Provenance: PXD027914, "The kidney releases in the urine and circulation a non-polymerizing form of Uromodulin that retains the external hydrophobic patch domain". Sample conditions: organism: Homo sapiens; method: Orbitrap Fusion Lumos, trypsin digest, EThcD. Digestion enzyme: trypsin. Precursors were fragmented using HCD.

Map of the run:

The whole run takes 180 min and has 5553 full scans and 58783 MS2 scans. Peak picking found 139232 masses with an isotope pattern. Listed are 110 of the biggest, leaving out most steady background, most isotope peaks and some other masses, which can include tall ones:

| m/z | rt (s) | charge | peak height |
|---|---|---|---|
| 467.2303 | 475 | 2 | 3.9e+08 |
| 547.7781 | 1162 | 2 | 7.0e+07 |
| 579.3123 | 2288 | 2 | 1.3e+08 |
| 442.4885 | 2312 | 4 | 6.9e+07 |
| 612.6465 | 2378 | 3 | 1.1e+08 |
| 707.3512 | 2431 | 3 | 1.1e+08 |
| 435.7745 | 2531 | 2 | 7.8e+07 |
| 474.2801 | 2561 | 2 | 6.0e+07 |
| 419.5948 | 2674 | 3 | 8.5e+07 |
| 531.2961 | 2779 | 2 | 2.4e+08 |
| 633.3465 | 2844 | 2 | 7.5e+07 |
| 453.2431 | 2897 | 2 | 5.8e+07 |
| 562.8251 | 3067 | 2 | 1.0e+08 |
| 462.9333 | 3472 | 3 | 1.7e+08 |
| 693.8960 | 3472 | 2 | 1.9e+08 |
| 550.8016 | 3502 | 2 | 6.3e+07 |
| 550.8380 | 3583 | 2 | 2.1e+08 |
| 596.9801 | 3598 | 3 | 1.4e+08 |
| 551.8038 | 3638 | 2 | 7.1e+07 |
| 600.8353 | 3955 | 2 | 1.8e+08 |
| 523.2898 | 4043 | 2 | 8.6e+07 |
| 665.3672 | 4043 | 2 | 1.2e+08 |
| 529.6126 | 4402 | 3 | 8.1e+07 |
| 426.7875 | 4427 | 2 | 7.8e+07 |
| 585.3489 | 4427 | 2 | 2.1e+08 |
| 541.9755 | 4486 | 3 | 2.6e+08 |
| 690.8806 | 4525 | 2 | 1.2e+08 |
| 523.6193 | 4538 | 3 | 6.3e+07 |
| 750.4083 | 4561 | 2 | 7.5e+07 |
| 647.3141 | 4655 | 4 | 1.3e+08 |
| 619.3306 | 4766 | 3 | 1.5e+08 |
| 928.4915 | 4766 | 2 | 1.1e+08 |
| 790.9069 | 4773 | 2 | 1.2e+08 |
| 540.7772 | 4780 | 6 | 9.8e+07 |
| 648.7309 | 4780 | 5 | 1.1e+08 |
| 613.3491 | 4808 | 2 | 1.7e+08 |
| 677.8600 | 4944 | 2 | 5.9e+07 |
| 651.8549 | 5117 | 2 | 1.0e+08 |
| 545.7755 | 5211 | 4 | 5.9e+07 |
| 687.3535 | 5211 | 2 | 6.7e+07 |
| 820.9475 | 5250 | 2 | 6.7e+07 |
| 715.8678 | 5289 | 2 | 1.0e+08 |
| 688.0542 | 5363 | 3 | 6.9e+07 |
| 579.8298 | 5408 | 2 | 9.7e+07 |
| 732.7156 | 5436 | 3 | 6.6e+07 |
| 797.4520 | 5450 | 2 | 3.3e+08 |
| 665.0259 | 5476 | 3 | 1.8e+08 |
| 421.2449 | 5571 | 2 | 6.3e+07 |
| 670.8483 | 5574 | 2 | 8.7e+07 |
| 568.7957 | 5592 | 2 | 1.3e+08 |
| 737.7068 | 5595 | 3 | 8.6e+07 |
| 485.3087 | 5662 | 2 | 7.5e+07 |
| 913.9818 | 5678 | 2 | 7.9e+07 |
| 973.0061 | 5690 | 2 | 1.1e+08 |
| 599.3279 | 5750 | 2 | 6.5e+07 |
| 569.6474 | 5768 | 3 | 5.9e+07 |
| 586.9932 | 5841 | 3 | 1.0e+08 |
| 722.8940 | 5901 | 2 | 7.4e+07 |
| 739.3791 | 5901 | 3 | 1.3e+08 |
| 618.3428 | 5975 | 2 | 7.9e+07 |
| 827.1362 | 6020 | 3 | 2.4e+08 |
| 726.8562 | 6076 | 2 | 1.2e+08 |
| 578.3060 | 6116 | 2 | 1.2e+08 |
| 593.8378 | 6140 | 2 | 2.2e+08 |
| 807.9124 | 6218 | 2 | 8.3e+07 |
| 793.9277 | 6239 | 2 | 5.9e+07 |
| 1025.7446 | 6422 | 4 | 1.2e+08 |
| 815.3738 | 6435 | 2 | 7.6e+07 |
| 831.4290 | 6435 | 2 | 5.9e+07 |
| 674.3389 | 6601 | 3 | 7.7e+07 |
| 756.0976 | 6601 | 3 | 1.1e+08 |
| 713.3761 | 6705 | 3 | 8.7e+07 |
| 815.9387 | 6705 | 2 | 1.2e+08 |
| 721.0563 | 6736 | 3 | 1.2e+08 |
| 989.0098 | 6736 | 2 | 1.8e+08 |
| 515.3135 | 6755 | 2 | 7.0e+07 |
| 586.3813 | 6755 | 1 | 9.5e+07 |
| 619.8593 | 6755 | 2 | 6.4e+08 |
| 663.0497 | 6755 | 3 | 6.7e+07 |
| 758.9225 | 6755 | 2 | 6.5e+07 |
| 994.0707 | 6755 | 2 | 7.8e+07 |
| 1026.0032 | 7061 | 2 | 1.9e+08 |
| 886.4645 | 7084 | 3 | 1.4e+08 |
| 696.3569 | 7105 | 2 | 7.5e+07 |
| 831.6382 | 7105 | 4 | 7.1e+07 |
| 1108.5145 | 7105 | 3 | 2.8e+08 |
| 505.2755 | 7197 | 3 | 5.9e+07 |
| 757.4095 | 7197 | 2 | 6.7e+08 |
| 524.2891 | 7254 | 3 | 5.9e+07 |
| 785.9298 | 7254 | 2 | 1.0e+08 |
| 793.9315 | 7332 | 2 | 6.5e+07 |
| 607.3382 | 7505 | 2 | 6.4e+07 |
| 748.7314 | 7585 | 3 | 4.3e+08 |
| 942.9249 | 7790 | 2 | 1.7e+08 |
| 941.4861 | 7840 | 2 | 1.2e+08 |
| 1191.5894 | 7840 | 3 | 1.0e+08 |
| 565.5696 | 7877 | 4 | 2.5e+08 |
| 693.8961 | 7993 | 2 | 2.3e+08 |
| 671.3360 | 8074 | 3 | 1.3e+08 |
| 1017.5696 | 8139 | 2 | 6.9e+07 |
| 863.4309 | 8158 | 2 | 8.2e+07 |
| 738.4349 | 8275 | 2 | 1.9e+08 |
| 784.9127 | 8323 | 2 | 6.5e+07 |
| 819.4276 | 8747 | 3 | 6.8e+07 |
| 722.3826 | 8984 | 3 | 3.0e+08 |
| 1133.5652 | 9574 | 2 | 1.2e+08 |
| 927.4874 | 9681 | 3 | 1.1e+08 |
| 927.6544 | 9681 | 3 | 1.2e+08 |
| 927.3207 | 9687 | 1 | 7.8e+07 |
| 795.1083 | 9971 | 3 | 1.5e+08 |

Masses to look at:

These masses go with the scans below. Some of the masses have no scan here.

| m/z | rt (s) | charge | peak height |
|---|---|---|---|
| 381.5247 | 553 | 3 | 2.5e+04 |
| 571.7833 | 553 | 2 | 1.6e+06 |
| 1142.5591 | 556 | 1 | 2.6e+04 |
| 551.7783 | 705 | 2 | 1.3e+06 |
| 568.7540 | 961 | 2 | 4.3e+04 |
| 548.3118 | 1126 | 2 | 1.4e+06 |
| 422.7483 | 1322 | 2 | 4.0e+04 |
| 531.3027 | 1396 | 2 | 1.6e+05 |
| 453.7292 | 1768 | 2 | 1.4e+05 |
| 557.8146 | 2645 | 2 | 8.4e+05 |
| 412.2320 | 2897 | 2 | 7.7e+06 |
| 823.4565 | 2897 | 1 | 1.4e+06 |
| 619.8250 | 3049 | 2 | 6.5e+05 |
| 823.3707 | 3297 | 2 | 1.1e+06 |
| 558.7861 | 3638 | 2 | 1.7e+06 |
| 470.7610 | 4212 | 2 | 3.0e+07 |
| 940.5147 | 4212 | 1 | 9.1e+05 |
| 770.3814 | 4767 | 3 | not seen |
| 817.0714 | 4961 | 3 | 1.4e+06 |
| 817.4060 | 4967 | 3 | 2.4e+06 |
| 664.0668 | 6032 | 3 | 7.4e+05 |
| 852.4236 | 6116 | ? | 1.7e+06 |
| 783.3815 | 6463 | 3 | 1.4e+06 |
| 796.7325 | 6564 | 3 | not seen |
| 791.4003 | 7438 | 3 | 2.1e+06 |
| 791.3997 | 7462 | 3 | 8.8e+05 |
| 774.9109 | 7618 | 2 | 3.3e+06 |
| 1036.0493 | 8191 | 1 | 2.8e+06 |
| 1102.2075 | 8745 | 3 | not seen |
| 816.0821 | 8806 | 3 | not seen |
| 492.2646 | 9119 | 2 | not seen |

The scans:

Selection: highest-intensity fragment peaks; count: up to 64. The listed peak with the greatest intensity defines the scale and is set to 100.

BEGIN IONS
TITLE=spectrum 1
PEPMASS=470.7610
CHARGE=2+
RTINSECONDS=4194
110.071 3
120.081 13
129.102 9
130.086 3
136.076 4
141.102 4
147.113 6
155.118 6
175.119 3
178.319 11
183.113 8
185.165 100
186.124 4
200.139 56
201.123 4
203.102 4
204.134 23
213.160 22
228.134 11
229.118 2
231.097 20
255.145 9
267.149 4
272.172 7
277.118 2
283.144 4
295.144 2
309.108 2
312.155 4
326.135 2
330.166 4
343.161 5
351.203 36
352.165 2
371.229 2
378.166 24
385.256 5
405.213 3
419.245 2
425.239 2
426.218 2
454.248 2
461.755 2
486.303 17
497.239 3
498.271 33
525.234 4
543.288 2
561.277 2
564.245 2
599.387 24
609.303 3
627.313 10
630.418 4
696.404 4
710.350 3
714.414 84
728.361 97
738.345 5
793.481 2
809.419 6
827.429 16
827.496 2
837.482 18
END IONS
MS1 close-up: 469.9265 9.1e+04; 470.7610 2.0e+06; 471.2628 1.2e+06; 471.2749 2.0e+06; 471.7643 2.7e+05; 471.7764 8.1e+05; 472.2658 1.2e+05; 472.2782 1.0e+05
Peptide call: LVTEFFGK
Assignment confidence: high
Annotation: {"120.081": "Imm-F", "129.102": "y1-H2O", "130.086": "y1-NH3", "147.113": "y1", "183.113": "VT-H2O internal", "185.165": "a2", "186.124": "y2-H2O", "201.123": "VT internal", "203.102": "TE-CO internal", "204.134": "y2", "213.160": "b2", "231.097": "TE internal", "267.149": "FF-CO internal", "277.118": "EF internal", "295.144": "FF internal", "312.155": "VTE-H2O internal", "330.166": "VTE internal", "351.203": "y3", "352.165": "FFG internal", "378.166": "TEF internal", "405.213": "y7-H2O(2+)", "425.239": "b4-H2O", "461.755": "p-H2O(2+)", "498.271": "y4", "525.234": "TEFF internal", "609.303": "y5-H2O", "627.313": "y5", "710.350": "y6-H2O", "728.361": "y6", "809.419": "y7-H2O", "827.429": "y7"}
Probable co-eluting peptide: NIDLTLPR [z=2] - y1 175.119, b2 228.134, y2 272.172, b3 343.161, y3 385.256, y4 486.303, y5 599.387, y6 714.414, y7 827.496

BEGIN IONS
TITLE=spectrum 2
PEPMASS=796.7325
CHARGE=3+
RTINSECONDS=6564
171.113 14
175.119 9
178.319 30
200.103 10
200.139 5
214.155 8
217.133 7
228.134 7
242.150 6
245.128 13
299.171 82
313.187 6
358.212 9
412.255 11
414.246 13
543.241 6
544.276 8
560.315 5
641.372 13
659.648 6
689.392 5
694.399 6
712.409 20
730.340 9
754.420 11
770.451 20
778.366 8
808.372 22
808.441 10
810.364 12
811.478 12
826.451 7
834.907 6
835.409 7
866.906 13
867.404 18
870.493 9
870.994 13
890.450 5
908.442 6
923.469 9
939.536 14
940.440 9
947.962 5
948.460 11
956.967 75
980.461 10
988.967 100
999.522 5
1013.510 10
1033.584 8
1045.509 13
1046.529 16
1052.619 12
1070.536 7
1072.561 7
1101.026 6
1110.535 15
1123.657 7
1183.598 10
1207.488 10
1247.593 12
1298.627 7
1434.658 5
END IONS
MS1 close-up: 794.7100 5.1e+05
Peptide call: VAQLPFIADADHGYGNALNVM[Oxidation]R
Assignment confidence: high
Annotation: {"171.113": "b2", "175.119": "y1", "299.171": "b3", "313.187": "AQL internal", "358.212": "LPF internal", "412.255": "b4", "544.276": "PFIAD internal", "778.366": "y15-CH4SO(2+)", "810.364": "y15(2+)", "826.451": "y8-CH4SO", "834.907": "y16-CH4SO(2+)", "835.409": "b16(2+)", "866.906": "y16(2+)", "867.404": "y16(2+) isotope", "890.450": "y8", "908.442": "y17-CH4SO(2+)", "940.440": "y17(2+)", "956.967": "y18-CH4SO(2+)", "980.461": "y18-NH3(2+)", "988.967": "y18(2+)", "1013.510": "y19-CH4SO(2+)", "1045.509": "y19(2+)", "1101.026": "y20-NH3(2+)", "1110.535": "y10", "1183.598": "y11-CH4SO", "1247.593": "y11", "1298.627": "y12-CH4SO"}

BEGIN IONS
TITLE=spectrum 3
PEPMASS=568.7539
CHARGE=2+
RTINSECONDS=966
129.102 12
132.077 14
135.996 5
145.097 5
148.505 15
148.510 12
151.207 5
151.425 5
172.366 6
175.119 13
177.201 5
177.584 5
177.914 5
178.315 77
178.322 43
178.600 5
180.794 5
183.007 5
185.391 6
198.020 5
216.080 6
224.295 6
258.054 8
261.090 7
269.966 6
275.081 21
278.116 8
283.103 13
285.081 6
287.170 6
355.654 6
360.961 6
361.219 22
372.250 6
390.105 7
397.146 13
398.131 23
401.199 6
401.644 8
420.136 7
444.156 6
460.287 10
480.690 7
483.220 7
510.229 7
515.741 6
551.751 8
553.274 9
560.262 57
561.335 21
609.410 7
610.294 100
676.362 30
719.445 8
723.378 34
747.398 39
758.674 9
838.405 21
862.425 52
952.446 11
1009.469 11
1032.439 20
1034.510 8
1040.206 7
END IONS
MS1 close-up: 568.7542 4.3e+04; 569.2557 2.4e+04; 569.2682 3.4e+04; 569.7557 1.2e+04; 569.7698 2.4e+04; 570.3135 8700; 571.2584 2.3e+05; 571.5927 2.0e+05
Peptide call: no confident match
Seems to contain ions of: QGNDIGSQYR [z=2] - y1 175.119, y4 553.274, y5 610.294, y6 723.378, y7 838.405, y8 952.446, y9 1009.469

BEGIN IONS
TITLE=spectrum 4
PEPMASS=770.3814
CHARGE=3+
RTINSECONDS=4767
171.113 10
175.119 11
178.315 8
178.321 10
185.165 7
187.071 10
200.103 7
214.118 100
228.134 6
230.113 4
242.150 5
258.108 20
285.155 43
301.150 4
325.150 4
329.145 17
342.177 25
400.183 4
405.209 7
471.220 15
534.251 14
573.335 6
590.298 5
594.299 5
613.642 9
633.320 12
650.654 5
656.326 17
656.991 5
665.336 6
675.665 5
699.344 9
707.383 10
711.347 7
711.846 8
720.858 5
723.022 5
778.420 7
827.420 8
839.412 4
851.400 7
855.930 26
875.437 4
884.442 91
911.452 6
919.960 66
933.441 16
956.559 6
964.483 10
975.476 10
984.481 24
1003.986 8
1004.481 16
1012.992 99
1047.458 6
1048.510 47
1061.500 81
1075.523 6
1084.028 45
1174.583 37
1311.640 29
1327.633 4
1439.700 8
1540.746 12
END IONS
Peptide call: [Carbamyl]-VAAGEAGGITQHIGAYHVETER
Assignment confidence: fairly high
Annotation: {"171.113": "GI internal", "175.119": "y1", "187.071": "GE internal", "200.103": "AAG internal", "214.118": "b2", "228.134": "GGI internal", "230.113": "TQ internal", "242.150": "IGA internal", "258.108": "AGE internal", "285.155": "b3", "329.145": "AAGE internal", "342.177": "b4", "405.209": "y3", "471.220": "b5", "534.251": "y4", "633.320": "y5", "656.326": "y11(2+)", "675.665": "y19(3+)", "699.344": "y20(3+)", "711.347": "y12-H2O(2+)", "711.846": "y12-NH3(2+)", "723.022": "y21(3+)", "827.420": "y14(2+)", "855.930": "y15(2+)", "875.437": "y16-H2O(2+)", "884.442": "y16(2+)", "911.452": "y17-NH3(2+)", "919.960": "y17(2+)", "933.441": "y7", "975.476": "y18-H2O(2+)", "984.481": "y18(2+)", "1003.986": "y19-H2O(2+)", "1004.481": "y8", "1012.992": "y19(2+)", "1048.510": "y20(2+)", "1061.500": "y9", "1075.523": "y21-NH3(2+)", "1084.028": "y21(2+)", "1174.583": "y10", "1311.640": "y11", "1439.700": "y12", "1540.746": "y13"}

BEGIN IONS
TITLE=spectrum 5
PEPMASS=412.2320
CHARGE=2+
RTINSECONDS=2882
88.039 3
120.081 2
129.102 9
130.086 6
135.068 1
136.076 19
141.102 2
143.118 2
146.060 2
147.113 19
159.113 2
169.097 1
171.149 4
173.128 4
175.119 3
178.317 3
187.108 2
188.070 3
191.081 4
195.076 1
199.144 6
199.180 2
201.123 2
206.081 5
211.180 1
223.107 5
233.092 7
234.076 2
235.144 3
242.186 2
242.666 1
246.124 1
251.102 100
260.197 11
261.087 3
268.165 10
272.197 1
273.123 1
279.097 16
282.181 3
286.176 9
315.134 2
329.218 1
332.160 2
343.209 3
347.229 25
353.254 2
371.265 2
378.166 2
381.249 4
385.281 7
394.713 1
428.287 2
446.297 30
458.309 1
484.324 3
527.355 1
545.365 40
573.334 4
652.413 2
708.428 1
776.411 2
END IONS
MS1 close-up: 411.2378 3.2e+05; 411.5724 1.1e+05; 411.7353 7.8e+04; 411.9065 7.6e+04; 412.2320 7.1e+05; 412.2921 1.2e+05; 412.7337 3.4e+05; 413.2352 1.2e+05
Peptide call: DYVVSIK
Assignment confidence: fairly high
Annotation: {"88.039": "a1", "129.102": "y1-H2O", "130.086": "y1-NH3", "136.076": "Imm-Y", "147.113": "y1", "159.113": "VS-CO internal", "169.097": "VS-H2O internal", "171.149": "VV-CO internal", "173.128": "SI-CO internal", "187.108": "VS internal", "199.144": "VV internal", "201.123": "SI internal", "242.186": "y2-H2O", "251.102": "a2", "260.197": "y2", "261.087": "b2-H2O", "268.165": "VVS-H2O internal", "279.097": "b2", "286.176": "VVS internal", "329.218": "y3-H2O", "347.229": "y3", "378.166": "b3", "428.287": "y4-H2O", "446.297": "y4", "527.355": "y5-H2O", "545.365": "y5", "708.428": "y6"}

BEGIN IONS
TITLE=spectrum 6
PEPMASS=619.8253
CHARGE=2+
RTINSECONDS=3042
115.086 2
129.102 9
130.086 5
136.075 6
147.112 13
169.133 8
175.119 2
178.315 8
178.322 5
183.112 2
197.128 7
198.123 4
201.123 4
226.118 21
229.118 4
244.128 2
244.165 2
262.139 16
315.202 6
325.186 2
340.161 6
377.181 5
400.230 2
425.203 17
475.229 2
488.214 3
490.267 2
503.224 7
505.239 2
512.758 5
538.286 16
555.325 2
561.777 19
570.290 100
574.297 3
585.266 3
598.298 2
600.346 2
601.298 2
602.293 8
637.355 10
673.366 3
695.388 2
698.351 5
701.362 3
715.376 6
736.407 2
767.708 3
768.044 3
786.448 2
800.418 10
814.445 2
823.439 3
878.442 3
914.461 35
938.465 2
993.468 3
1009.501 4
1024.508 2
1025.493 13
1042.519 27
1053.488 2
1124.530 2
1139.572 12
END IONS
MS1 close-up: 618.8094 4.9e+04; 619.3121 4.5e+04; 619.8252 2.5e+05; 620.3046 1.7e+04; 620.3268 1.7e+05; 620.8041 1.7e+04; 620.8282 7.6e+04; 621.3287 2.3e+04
Peptide call: VPQNYVLYDK
Assignment confidence: high
Annotation: {"129.102": "y1-H2O", "130.086": "y1-NH3", "136.075": "Imm-Y", "147.112": "y1", "169.133": "a2", "197.128": "b2", "198.123": "PQ-CO internal", "226.118": "PQ internal", "244.128": "y2-H2O", "262.139": "y2", "325.186": "b3", "340.161": "PQN internal", "377.181": "NYV internal", "425.203": "y3", "490.267": "NYVL internal", "503.224": "PQNY internal", "505.239": "QNYV internal", "512.758": "y8-H2O(2+)", "538.286": "y4", "561.777": "y9-NH3(2+)", "570.290": "y9(2+)", "574.297": "a5", "585.266": "b5-NH3", "602.293": "b5", "637.355": "y5", "673.366": "a6", "701.362": "b6", "715.376": "PQNYVL internal", "786.448": "a7", "800.418": "y6", "814.445": "b7", "914.461": "y7", "1024.508": "y8-H2O", "1025.493": "y8-NH3", "1042.519": "y8", "1139.572": "y9"}

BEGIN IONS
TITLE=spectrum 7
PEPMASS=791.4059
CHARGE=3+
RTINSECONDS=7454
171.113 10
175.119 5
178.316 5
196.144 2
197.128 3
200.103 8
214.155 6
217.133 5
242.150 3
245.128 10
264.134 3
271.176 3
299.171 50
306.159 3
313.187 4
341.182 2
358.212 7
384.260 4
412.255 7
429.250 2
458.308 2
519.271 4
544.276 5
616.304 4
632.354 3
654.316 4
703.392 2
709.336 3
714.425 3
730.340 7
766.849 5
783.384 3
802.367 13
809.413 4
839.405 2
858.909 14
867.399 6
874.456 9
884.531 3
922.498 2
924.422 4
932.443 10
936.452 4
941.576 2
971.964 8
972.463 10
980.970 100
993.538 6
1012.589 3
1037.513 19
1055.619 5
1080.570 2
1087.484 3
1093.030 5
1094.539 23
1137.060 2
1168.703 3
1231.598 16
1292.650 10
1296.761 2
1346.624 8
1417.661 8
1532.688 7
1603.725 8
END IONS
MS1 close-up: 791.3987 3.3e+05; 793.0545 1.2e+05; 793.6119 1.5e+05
Relative to scan 2, this peptide measures about 15.98 Da lighter. Recurring here: scan 2's b2, b3, b4 and y1. Moved by the same mass, divided by the ion's charge: scan 2's y8 to 874.456, y10 to 1094.539, y11 to 1231.598, y15(2+) to 802.367, y16(2+) to 858.909.
Peptide call: VAQLPFIADADHGYGNALNVMR
Assignment confidence: fairly high
Annotation: {"171.113": "b2", "175.119": "y1", "200.103": "AQ internal", "214.155": "QL-CO internal", "217.133": "PF-CO internal", "242.150": "QL internal", "245.128": "PF internal", "271.176": "a3", "299.171": "b3", "306.159": "y2", "313.187": "AQL internal", "358.212": "LPF internal", "384.260": "a4", "412.255": "b4", "429.250": "PFIA internal", "519.271": "y4", "544.276": "PFIAD internal", "616.304": "y11(2+)", "632.354": "y5", "703.392": "y6", "709.336": "y13(2+)", "766.849": "y14(2+)", "802.367": "y15(2+)", "858.909": "y16(2+)", "874.456": "y8", "932.443": "y17(2+)", "971.964": "y18-H2O(2+)", "972.463": "y18-NH3(2+)", "980.970": "y18(2+)", "1037.513": "y9", "1093.030": "y20-NH3(2+)", "1094.539": "y10", "1137.060": "y21(2+)", "1231.598": "y11", "1346.624": "y12", "1417.661": "y13", "1532.688": "y14", "1603.725": "y15"}

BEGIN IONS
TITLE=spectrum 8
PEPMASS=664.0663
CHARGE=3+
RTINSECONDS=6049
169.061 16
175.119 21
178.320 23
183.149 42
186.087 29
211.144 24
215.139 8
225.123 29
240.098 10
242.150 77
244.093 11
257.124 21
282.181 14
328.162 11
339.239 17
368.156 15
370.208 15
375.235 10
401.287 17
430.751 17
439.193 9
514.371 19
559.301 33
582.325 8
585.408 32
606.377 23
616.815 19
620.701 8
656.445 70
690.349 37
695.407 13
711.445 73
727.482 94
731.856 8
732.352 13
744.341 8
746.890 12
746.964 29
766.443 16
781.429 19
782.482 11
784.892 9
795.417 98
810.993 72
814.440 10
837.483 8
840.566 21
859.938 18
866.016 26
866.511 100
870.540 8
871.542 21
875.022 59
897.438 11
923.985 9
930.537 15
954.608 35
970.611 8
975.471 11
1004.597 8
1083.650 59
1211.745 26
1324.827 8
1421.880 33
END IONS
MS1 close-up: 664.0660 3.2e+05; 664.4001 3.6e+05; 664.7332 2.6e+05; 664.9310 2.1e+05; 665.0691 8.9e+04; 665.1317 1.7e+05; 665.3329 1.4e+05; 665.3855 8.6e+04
Peptide call: LQQGAAPLKENLAAAILIR
Assignment confidence: high
Annotation: {"175.119": "y1", "183.149": "PL-CO internal", "186.087": "QG internal", "211.144": "PL internal", "225.123": "b2-NH3", "242.150": "b2", "244.093": "EN internal", "257.124": "QQ internal", "282.181": "APL internal", "328.162": "QGAA internal", "339.239": "PLK internal", "370.208": "b3", "401.287": "y3", "514.371": "y4", "582.325": "PLKEN internal", "585.408": "y5", "606.377": "y11(2+)", "656.445": "y6", "695.407": "PLKENL internal", "711.445": "y13(2+)", "727.482": "y7", "746.964": "y14(2+)", "782.482": "y15(2+)", "810.993": "y16(2+)", "840.566": "y8", "866.016": "y17-H2O(2+)", "866.511": "y17-NH3(2+)", "875.022": "y17(2+)", "930.537": "y18-NH3(2+)", "954.608": "y9", "1083.650": "y10", "1211.745": "y11", "1324.827": "y12", "1421.880": "y13"}

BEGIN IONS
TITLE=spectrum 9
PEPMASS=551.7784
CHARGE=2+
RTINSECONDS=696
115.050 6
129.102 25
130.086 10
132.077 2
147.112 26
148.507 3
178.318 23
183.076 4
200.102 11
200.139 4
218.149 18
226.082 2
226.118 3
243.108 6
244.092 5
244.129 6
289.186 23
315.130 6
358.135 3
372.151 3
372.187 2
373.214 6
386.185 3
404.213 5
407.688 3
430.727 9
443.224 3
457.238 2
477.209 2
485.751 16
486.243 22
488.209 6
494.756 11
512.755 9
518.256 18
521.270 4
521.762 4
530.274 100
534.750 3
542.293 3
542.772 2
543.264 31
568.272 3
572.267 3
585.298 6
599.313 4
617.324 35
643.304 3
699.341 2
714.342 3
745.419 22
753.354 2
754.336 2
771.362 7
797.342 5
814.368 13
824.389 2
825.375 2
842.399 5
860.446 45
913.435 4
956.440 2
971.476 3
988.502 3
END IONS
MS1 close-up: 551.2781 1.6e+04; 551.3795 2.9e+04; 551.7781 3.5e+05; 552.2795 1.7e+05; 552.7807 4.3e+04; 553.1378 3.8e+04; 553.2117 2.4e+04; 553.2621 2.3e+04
Peptide call: [Carbamyl]-AQDKVNDAAK
Assignment confidence: fairly high
Annotation: {"115.050": "b1", "129.102": "y1-H2O", "130.086": "y1-NH3", "147.112": "y1", "200.139": "y2-H2O", "218.149": "y2", "226.082": "b2-NH3", "243.108": "b2", "244.092": "QD internal", "244.129": "DK internal", "289.186": "y3", "358.135": "b3", "372.151": "NDAA internal", "372.187": "QDK internal", "373.214": "y7(2+)", "404.213": "y4", "407.688": "b7(2+)", "430.727": "y8(2+)", "457.238": "DKVN internal", "485.751": "y9-H2O(2+)", "486.243": "y9-NH3(2+)", "494.756": "y9(2+)", "518.256": "y5", "542.772": "p-H2O(2+)", "543.264": "p-NH3(2+)", "568.272": "b5-NH3", "585.298": "b5", "599.313": "y6-H2O", "617.324": "y6", "699.341": "b6", "745.419": "y7", "797.342": "b7-NH3", "814.368": "b7", "860.446": "y8", "956.440": "b9", "971.476": "y9-NH3", "988.502": "y9"}

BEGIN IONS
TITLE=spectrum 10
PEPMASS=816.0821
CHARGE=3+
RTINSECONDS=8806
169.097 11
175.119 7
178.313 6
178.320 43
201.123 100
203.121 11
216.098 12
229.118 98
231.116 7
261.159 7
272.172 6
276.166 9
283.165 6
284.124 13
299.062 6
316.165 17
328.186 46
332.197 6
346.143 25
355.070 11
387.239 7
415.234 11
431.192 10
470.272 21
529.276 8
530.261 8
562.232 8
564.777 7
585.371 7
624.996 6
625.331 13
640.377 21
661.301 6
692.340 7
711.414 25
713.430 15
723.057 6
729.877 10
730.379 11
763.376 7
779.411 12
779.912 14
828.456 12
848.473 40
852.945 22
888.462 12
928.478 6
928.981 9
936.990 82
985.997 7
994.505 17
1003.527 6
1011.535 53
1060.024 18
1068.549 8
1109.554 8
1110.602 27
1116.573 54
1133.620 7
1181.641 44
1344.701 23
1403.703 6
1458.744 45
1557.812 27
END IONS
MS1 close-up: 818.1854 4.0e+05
Peptide call: DIVMDPAFVNYAVYHAGLPTPR
Assignment confidence: high
Annotation: {"169.097": "PA internal", "175.119": "y1", "201.123": "a2", "203.121": "VM-CO internal", "229.118": "b2", "231.116": "VM internal", "272.172": "y2", "284.124": "DPA internal", "316.165": "PAF internal", "328.186": "b3", "346.143": "VMD internal", "415.234": "PAFV internal", "431.192": "DPAF internal", "470.272": "y4", "529.276": "PAFVN internal", "640.377": "y6", "692.340": "PAFVNY internal", "711.414": "y7", "729.877": "y13(2+)", "730.379": "y13(2+) isotope", "779.411": "y14(2+)", "779.912": "y14(2+) isotope", "848.473": "y8", "852.945": "y15(2+)", "888.462": "y16(2+)", "928.478": "y17-NH3(2+)", "928.981": "y17-NH3(2+) isotope", "936.990": "y17(2+)", "985.997": "y18-NH3(2+)", "994.505": "y18(2+)", "1011.535": "y9", "1060.024": "y19(2+)", "1109.554": "y20(2+)", "1110.602": "y10", "1181.641": "y11", "1344.701": "y12", "1458.744": "y13", "1557.812": "y14"}

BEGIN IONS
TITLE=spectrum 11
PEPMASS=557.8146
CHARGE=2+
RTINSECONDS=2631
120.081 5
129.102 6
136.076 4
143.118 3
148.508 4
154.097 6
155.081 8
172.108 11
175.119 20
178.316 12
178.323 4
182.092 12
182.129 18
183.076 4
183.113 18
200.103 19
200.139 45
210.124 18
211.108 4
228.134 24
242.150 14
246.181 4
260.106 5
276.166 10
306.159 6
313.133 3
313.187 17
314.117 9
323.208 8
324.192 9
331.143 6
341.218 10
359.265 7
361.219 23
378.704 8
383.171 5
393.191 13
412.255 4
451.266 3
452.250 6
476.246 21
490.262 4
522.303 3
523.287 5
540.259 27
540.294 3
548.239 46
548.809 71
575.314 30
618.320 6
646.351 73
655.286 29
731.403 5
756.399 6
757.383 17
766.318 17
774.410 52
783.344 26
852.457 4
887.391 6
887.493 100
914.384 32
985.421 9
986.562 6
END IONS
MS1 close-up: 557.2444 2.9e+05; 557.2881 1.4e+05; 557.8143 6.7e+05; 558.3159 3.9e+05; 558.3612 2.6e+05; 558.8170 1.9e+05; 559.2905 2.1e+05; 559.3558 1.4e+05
Peptide call: QVLQAVDSVR
Assignment confidence: high
Annotation: {"175.119": "y1", "200.139": "a2", "210.124": "b2-H2O", "211.108": "b2-NH3", "228.134": "b2", "242.150": "LQ internal", "313.187": "LQA internal", "323.208": "b3-H2O", "324.192": "b3-NH3", "341.218": "b3", "361.219": "y3", "378.704": "y7-H2O(2+)", "412.255": "VLQA internal", "451.266": "b4-H2O", "452.250": "b4-NH3", "476.246": "y4", "522.303": "b5-H2O", "523.287": "b5-NH3", "548.809": "p-H2O(2+)", "575.314": "y5", "646.351": "y6", "756.399": "y7-H2O", "757.383": "y7-NH3", "774.410": "y7", "887.493": "y8", "986.562": "y9"}
Probable co-eluting peptide: QAMQDFSMR [z=2] - b2 200.103, y2 306.159, b3 331.143, y3 393.191, y4 540.259, y5 655.286, y6 783.344, y7 914.384, y8 985.421

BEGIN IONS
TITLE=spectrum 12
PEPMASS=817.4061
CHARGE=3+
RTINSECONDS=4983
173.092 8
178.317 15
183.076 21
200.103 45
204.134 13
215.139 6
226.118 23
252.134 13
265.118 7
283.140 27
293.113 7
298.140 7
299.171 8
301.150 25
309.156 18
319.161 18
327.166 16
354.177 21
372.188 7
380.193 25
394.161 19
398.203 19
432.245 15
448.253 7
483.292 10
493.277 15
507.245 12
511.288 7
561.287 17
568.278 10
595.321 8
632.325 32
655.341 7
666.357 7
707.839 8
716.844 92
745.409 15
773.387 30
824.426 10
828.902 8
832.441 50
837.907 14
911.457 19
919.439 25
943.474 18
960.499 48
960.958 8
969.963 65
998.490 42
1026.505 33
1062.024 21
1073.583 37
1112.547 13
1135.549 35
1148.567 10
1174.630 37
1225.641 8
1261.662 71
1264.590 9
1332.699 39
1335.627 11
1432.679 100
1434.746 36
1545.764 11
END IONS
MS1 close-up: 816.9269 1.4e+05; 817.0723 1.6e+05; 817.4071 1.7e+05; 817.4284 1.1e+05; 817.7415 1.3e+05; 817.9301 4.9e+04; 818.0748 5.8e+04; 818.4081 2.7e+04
Peptide call: GPATAITYELPAEHSSSAAFTATR selected as M+1
Assignment confidence: high
Annotation: {"173.092": "AT internal", "215.139": "IT internal", "226.118": "b3", "265.118": "TY internal", "293.113": "YE internal", "298.140": "PAE internal", "299.171": "a4", "309.156": "b4-H2O", "327.166": "b4", "380.193": "b5-H2O", "394.161": "TYE internal", "398.203": "b5", "448.253": "y4", "483.292": "a6", "493.277": "b6-H2O", "507.245": "ITYE internal", "511.288": "b6", "568.278": "y11(2+)", "595.321": "y5", "666.357": "y6", "707.839": "y14-H2O(2+)", "716.844": "y14(2+)", "773.387": "y15(2+)", "824.426": "y8", "828.902": "y16-H2O(2+)", "837.907": "y16(2+)", "911.457": "y9", "919.439": "y17(2+)", "960.958": "y18-H2O(2+)", "969.963": "y18(2+)", "998.490": "y10", "1026.505": "y19(2+)", "1062.024": "y20(2+)", "1112.547": "y21(2+)", "1135.549": "y11", "1264.590": "y12", "1335.627": "y13", "1432.679": "y14", "1545.764": "y15"}

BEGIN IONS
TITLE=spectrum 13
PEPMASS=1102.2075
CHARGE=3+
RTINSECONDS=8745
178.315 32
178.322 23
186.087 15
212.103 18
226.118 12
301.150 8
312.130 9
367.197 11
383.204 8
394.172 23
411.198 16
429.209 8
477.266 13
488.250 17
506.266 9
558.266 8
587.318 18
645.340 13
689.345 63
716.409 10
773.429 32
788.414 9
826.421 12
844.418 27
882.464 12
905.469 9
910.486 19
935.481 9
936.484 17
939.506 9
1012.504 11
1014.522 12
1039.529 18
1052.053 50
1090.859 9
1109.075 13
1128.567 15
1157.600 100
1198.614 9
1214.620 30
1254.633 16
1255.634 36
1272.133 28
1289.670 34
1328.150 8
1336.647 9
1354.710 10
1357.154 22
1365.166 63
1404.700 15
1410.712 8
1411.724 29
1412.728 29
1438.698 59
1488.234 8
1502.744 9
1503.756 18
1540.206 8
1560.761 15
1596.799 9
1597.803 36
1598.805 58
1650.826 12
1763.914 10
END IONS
Peptide call: GQGSVFGEDNPNPELLFVDHIEHGPLPFSR
Assignment confidence: high
Annotation: {"186.087": "b2", "212.103": "NP internal", "312.130": "b4-H2O", "411.198": "b5-H2O", "429.209": "b5", "506.266": "y4", "558.266": "b6-H2O", "645.340": "y11(2+)", "716.409": "y6", "773.429": "y7", "882.464": "y15(2+)", "910.486": "y8", "1039.529": "y9", "1052.053": "y18(2+)", "1109.075": "y19(2+)", "1157.600": "y20(2+)", "1214.620": "y21(2+)", "1272.133": "y22(2+)", "1289.670": "y11", "1328.150": "y23-NH3(2+)", "1336.647": "y23(2+)", "1365.166": "y24(2+)", "1404.700": "y12", "1438.698": "y25(2+)", "1488.234": "y26(2+)", "1503.756": "y13", "1650.826": "y14", "1763.914": "y15"}
Probable co-eluting peptide: YIQTVWGVGYVFVPDGTATK [z=2] - y5 477.266, y7 689.345, y8 788.414, y9 935.481, y12 1254.633, y15 1596.799

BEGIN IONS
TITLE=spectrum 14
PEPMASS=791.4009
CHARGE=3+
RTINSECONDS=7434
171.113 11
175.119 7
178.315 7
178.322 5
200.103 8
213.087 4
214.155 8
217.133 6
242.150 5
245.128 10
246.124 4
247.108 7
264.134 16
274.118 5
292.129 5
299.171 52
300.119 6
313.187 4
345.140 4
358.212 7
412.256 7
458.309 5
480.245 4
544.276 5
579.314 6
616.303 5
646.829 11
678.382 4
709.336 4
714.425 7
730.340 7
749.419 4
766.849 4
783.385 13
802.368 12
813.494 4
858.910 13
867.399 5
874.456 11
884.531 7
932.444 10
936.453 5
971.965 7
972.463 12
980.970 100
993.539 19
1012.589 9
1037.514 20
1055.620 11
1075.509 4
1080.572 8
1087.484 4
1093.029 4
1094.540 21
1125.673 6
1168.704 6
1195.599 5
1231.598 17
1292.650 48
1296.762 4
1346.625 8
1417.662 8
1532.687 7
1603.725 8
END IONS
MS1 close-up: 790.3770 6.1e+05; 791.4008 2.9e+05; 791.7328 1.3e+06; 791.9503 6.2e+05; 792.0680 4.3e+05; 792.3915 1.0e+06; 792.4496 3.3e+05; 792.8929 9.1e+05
The same precursor as scan 7 and at about the same time. Recurring here: scan 7's y13(2+), y14, y14(2+), y15, y15(2+), y16(2+), y17(2+) and y18(2+).
Peptide call: VAQLPFIADADHGYGNALNVMR
Assignment confidence: high
Annotation: {"171.113": "b2", "175.119": "y1", "200.103": "AQ internal", "214.155": "QL-CO internal", "217.133": "PF-CO internal", "242.150": "QL internal", "245.128": "PF internal", "299.171": "b3", "313.187": "AQL internal", "358.212": "LPF internal", "412.256": "b4", "544.276": "PFIAD internal", "616.303": "y11(2+)", "709.336": "y13(2+)", "766.849": "y14(2+)", "802.368": "y15(2+)", "858.910": "y16(2+)", "874.456": "y8", "932.444": "y17(2+)", "971.965": "y18-H2O(2+)", "972.463": "y18-NH3(2+)", "980.970": "y18(2+)", "1037.514": "y9", "1093.029": "y20-NH3(2+)", "1094.540": "y10", "1231.598": "y11", "1346.625": "y12", "1417.662": "y13", "1532.687": "y14", "1603.725": "y15"}
Probable co-eluting peptide: QYPDSPFAVVFDAK [z=2] - b2 292.129, y4 480.245, y5 579.314, y6 678.382, y7 749.419, y9 993.539, y10 1080.572, y11 1195.599, y12 1292.650

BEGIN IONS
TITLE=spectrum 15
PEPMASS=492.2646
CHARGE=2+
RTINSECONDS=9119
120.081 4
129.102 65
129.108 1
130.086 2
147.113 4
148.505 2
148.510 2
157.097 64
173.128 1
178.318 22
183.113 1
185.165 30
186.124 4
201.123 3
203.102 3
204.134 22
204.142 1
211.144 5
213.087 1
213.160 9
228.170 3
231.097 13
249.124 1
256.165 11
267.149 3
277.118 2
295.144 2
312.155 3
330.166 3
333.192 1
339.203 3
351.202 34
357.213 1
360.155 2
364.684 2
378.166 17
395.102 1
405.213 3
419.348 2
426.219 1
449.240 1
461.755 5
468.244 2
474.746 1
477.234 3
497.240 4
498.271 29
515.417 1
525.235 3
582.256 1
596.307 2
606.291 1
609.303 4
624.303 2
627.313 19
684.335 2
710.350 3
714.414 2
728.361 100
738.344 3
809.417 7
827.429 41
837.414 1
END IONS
Against scan 1, the neutral mass is about 43.01 Da heavier. Shared peaks include scan 1's y1, y2, y3, y4, y5, y6 and y7. Shifted by that mass: scan 1's b2 to 256.165.
Peptide call: [Carbamyl]-LVTEFFGK
Assignment confidence: fairly high
Annotation: {"120.081": "Imm-F", "129.102": "a1", "130.086": "y1-NH3", "147.113": "y1", "157.097": "b1", "173.128": "VT-CO internal", "183.113": "VT-H2O internal", "186.124": "y2-H2O", "201.123": "VT internal", "203.102": "TE-CO internal", "204.134": "y2", "213.087": "TE-H2O internal", "228.170": "a2", "231.097": "TE internal", "249.124": "EF-CO internal", "256.165": "b2", "267.149": "FF-CO internal", "277.118": "EF internal", "295.144": "FF internal", "312.155": "VTE-H2O internal", "330.166": "VTE internal", "333.192": "y3-H2O", "339.203": "b3-H2O", "351.202": "y3", "357.213": "b3", "360.155": "TEF-H2O internal", "364.684": "y6(2+)", "378.166": "TEF internal", "405.213": "y7-H2O(2+)", "468.244": "b4-H2O", "477.234": "VTEF internal", "498.271": "y4", "525.235": "TEFF internal", "609.303": "y5-H2O", "627.313": "y5", "710.350": "y6-H2O", "728.361": "y6", "809.417": "y7-H2O", "827.429": "y7", "837.414": "b7"}

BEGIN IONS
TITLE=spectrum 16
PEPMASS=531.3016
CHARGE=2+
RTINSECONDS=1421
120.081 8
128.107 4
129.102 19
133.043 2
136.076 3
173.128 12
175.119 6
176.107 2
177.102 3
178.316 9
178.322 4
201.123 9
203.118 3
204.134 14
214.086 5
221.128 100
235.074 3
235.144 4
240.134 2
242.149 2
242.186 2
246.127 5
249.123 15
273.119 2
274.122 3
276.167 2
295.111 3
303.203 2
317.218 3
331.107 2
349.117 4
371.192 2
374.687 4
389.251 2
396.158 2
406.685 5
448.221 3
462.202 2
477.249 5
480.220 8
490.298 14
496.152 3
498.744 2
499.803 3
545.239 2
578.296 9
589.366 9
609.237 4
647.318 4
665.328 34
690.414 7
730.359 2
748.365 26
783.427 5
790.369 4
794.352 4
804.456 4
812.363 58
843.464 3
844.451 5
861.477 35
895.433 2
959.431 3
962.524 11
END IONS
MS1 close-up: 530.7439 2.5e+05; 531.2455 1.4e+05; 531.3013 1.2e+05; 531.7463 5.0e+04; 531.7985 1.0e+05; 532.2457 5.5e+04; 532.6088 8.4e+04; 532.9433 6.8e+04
Peptide call: VTGNTVTITR
Assignment confidence: high
Annotation: {"173.128": "a2", "175.119": "y1", "201.123": "b2", "240.134": "b3-H2O", "273.119": "TGN internal", "276.167": "y2", "389.251": "y3", "490.298": "y4", "589.366": "y5", "690.414": "y6", "804.456": "y7", "843.464": "y8-H2O", "844.451": "y8-NH3", "861.477": "y8", "962.524": "y9"}
Probable co-eluting peptide: TFM[Oxidation]STC[Carbamidomethyl]LKG [z=2] - y2 204.134, b2 249.123, y3 317.218, b3 396.158, y4 477.249, y5 578.296, y6 665.328, y7 812.363, y8 959.431

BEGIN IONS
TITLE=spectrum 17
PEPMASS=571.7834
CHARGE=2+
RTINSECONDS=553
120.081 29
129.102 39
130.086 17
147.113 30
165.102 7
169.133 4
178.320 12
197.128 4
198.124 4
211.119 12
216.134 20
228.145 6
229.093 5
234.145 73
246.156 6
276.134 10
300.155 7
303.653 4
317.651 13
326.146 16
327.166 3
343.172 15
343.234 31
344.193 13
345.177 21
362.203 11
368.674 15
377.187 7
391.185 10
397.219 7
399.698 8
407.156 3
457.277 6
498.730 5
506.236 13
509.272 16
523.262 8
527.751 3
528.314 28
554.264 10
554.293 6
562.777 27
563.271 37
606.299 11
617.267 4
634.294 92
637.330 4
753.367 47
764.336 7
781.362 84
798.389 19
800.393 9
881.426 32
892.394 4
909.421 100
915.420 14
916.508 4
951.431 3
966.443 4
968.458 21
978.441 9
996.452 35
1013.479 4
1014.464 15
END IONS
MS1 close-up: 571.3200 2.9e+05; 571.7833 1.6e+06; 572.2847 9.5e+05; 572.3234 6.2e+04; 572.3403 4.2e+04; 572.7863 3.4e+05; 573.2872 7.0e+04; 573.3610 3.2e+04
Peptide call: ARDYQFQSK
Assignment confidence: high
Annotation: {"120.081": "Imm-F", "129.102": "y1-H2O", "130.086": "y1-NH3", "147.113": "y1", "211.119": "b2-NH3", "216.134": "y2-H2O", "228.145": "b2", "234.145": "y2", "276.134": "QF internal", "317.651": "b5(2+)", "326.146": "b3-NH3", "343.172": "b3", "344.193": "y3-H2O", "345.177": "y3-NH3", "362.203": "y3", "391.185": "b6(2+)", "407.156": "DYQ internal", "498.730": "b8(2+)", "506.236": "b4", "509.272": "y4", "527.751": "y8-NH3(2+)", "562.777": "p-H2O(2+)", "563.271": "p-NH3(2+)", "606.299": "a5", "617.267": "b5-NH3", "634.294": "b5", "637.330": "y5", "753.367": "a6", "764.336": "b6-NH3", "781.362": "b6", "800.393": "y6", "881.426": "a7", "892.394": "b7-NH3", "909.421": "b7", "915.420": "y7", "968.458": "a8", "978.441": "b8-H2O", "996.452": "b8"}

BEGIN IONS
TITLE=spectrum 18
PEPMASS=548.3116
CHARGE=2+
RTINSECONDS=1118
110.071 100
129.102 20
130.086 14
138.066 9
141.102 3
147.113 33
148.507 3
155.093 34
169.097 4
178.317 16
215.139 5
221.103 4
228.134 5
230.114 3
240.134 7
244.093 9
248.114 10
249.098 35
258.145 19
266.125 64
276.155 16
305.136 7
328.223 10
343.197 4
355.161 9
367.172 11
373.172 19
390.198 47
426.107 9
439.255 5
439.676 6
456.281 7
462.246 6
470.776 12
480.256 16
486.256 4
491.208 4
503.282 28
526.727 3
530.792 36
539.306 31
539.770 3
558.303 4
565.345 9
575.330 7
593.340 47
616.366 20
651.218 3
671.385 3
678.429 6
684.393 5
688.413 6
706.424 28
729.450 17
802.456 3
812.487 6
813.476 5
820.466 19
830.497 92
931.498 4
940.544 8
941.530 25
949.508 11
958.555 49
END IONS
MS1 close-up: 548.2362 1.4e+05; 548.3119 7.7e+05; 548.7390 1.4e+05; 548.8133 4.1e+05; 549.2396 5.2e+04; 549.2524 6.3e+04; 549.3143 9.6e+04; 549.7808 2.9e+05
Peptide call: HQTLLINEK
Assignment confidence: high
Annotation: {"110.071": "Imm-H", "129.102": "y1-H2O", "130.086": "y1-NH3", "147.113": "y1", "215.139": "TL internal", "228.134": "IN internal", "230.114": "QT internal", "244.093": "NE internal", "248.114": "b2-H2O", "249.098": "b2-NH3", "258.145": "y2-H2O", "266.125": "b2", "276.155": "y2", "328.223": "TLL internal", "343.197": "QTL internal", "367.172": "b3", "373.172": "y3-NH3", "390.198": "y3", "456.281": "QTLL internal", "462.246": "b4-H2O", "470.776": "y8-H2O(2+)", "480.256": "b4", "486.256": "y4-NH3", "503.282": "y4", "539.306": "p-H2O(2+)", "565.345": "a5", "575.330": "b5-H2O", "593.340": "b5", "616.366": "y5", "678.429": "a6", "688.413": "b6-H2O", "706.424": "b6", "729.450": "y6", "802.456": "b7-H2O", "812.487": "y7-H2O", "813.476": "y7-NH3", "820.466": "b7", "830.497": "y7", "931.498": "b8-H2O", "940.544": "y8-H2O", "941.530": "y8-NH3", "949.508": "b8", "958.555": "y8"}

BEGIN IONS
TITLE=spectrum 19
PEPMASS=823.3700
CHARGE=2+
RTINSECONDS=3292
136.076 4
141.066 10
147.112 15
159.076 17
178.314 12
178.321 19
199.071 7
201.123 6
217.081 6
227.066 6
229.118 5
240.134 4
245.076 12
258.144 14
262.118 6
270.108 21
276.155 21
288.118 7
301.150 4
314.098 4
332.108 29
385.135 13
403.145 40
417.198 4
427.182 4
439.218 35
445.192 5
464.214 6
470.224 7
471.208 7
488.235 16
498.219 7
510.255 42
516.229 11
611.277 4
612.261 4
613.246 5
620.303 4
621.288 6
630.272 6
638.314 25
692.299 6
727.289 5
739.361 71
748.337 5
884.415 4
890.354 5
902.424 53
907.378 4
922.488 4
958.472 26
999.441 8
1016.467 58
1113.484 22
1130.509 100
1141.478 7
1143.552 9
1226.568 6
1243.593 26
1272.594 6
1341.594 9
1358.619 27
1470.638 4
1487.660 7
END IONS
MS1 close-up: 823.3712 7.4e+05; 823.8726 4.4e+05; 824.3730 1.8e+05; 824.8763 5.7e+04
Peptide call: ASEDLNNYTQAYEK
Assignment confidence: high
Annotation: {"136.076": "Imm-Y", "141.066": "b2-H2O", "147.112": "y1", "159.076": "b2", "199.071": "SE-H2O internal", "201.123": "DL-CO internal", "217.081": "SE internal", "227.066": "ED-H2O internal", "229.118": "DL internal", "245.076": "ED internal", "258.144": "y2-H2O", "270.108": "b3-H2O", "276.155": "y2", "288.118": "b3", "301.150": "TQA internal", "314.098": "SED-H2O internal", "332.108": "SED internal", "385.135": "b4-H2O", "403.145": "b4", "439.218": "y3", "445.192": "SEDL internal", "464.214": "YTQA internal", "488.235": "a5", "498.219": "b5-H2O", "510.255": "y4", "516.229": "b5", "612.261": "b6-H2O", "613.246": "b6-NH3", "620.303": "y5-H2O", "621.288": "y5-NH3", "630.272": "b6", "638.314": "y5", "727.289": "b7-NH3", "739.361": "y6", "884.415": "y7-H2O", "890.354": "b8-NH3", "902.424": "y7", "907.378": "b8", "999.441": "y8-NH3", "1016.467": "y8", "1113.484": "y9-NH3", "1130.509": "y9", "1226.568": "y10-NH3", "1243.593": "y10", "1341.594": "y11-NH3", "1358.619": "y11", "1470.638": "y12-NH3", "1487.660": "y12"}

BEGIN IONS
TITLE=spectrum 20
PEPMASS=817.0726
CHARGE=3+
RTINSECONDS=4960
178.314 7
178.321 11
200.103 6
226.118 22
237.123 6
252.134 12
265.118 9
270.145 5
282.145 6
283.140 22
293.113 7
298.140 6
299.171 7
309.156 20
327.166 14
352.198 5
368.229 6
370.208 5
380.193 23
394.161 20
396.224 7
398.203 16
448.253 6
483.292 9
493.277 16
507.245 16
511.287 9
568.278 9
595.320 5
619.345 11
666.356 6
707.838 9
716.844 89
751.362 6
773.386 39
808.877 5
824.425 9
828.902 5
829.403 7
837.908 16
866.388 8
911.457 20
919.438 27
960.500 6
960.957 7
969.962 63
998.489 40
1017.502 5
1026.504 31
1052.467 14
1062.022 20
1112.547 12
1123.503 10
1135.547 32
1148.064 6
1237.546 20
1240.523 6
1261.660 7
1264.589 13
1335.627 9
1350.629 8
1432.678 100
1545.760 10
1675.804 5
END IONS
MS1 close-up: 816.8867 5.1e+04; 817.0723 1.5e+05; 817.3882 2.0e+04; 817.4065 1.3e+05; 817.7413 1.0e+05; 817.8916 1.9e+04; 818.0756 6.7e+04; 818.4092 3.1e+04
Peptide call: GPATAITYELPAEHSSSAAFTATR
Assignment confidence: high
Annotation: {"226.118": "b3", "237.123": "TY-CO internal", "252.134": "PAT-H2O internal", "265.118": "TY internal", "270.145": "PAT internal", "293.113": "YE internal", "298.140": "PAE internal", "299.171": "a4", "309.156": "b4-H2O", "327.166": "b4", "370.208": "a5", "380.193": "b5-H2O", "394.161": "TYE internal", "398.203": "b5", "448.253": "y4", "483.292": "a6", "493.277": "b6-H2O", "507.245": "ITYE internal", "511.287": "b6", "568.278": "y11(2+)", "595.320": "y5", "666.356": "y6", "707.838": "y14-H2O(2+)", "716.844": "y14(2+)", "773.386": "y15(2+)", "824.425": "y8", "828.902": "y16-H2O(2+)", "829.403": "y16-H2O(2+) isotope", "837.908": "y16(2+)", "911.457": "y9", "919.438": "y17(2+)", "960.957": "y18-H2O(2+)", "969.962": "y18(2+)", "998.489": "y10", "1017.502": "y19-H2O(2+)", "1026.504": "y19(2+)", "1062.022": "y20(2+)", "1112.547": "y21(2+)", "1135.547": "y11", "1148.064": "y22(2+)", "1264.589": "y12", "1335.627": "y13", "1432.678": "y14", "1545.760": "y15"}

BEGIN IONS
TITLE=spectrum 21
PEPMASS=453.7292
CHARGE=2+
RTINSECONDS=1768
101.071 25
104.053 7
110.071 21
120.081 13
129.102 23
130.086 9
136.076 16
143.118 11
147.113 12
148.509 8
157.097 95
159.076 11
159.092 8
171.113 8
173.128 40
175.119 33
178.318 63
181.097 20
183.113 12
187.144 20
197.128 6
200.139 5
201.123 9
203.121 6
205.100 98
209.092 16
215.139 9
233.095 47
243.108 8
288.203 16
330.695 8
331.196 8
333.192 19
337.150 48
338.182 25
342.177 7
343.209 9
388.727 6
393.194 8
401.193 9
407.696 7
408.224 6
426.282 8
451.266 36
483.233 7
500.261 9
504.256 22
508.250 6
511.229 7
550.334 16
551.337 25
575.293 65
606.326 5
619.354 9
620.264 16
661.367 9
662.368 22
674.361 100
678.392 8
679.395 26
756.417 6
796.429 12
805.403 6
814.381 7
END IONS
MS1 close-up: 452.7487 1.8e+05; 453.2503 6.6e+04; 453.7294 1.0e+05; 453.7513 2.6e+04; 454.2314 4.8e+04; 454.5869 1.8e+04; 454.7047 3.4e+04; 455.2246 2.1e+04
Peptide call: TMVAGNWK
Assignment confidence: high
Annotation: {"104.053": "Imm-M", "129.102": "y1-H2O", "130.086": "y1-NH3", "147.113": "y1", "159.092": "Imm-W", "205.100": "a2", "233.095": "b2", "243.108": "AGN internal", "333.192": "y2", "342.177": "VAGN internal", "504.256": "y4", "575.293": "y5", "674.361": "y6", "805.403": "y7"}

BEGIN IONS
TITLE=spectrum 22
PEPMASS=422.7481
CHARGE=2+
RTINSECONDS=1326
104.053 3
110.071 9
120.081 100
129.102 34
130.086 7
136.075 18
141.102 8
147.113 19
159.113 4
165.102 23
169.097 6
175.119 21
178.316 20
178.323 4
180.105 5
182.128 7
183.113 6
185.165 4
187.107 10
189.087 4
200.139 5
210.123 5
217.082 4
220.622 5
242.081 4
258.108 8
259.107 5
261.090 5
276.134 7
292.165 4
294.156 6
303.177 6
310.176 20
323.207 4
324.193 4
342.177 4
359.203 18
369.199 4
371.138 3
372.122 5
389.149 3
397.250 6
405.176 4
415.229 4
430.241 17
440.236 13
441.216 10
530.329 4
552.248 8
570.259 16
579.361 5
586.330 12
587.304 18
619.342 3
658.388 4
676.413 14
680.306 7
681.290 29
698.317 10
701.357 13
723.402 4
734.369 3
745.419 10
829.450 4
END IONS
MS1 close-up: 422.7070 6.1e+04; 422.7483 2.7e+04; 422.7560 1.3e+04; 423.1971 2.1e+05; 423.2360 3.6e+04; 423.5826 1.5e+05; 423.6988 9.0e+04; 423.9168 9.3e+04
Peptide call: VSGAELLR
Assignment confidence: fairly high
Annotation: {"159.113": "a2", "169.097": "b2-H2O", "175.119": "y1", "187.107": "b2", "530.329": "y4", "658.388": "y6", "745.419": "y7"}
Probable co-eluting peptide: QVLVKDGVAPSR [z=3] - y3 359.203, y4 430.241, y6 586.330, y7 701.357, y8 829.450

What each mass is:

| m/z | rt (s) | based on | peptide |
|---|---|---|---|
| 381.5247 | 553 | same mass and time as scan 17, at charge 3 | ARDYQFQSK |
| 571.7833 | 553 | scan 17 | ARDYQFQSK |
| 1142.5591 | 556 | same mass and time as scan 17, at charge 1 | ARDYQFQSK |
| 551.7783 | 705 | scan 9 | [Carbamyl]-AQDKVNDAAK |
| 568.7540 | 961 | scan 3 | unknown |
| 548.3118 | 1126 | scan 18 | HQTLLINEK |
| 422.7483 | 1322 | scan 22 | VSGAELLR |
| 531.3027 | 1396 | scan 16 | VTGNTVTITR |
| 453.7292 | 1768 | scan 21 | TMVAGNWK |
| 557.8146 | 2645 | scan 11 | QVLQAVDSVR |
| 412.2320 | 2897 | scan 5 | DYVVSIK |
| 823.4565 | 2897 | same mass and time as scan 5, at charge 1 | DYVVSIK |
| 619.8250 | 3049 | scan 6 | VPQNYVLYDK |
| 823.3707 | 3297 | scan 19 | ASEDLNNYTQAYEK |
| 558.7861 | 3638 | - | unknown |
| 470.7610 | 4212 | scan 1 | LVTEFFGK |
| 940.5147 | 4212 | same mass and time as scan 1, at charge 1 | LVTEFFGK |
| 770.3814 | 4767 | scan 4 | [Carbamyl]-VAAGEAGGITQHIGAYHVETER |
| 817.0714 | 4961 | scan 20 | GPATAITYELPAEHSSSAAFTATR |
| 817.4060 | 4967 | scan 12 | GPATAITYELPAEHSSSAAFTATR selected as M+1 |
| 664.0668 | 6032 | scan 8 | LQQGAAPLKENLAAAILIR |
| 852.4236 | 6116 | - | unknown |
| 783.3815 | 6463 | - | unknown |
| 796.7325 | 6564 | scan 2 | VAQLPFIADADHGYGNALNVM[Oxidation]R |
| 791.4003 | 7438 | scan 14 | VAQLPFIADADHGYGNALNVMR |
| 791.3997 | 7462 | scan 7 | VAQLPFIADADHGYGNALNVMR |
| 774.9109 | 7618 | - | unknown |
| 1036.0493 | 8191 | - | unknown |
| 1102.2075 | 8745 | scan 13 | GQGSVFGEDNPNPELLFVDHIEHGPLPFSR |
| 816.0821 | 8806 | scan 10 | DIVMDPAFVNYAVYHAGLPTPR |
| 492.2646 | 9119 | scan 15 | [Carbamyl]-LVTEFFGK |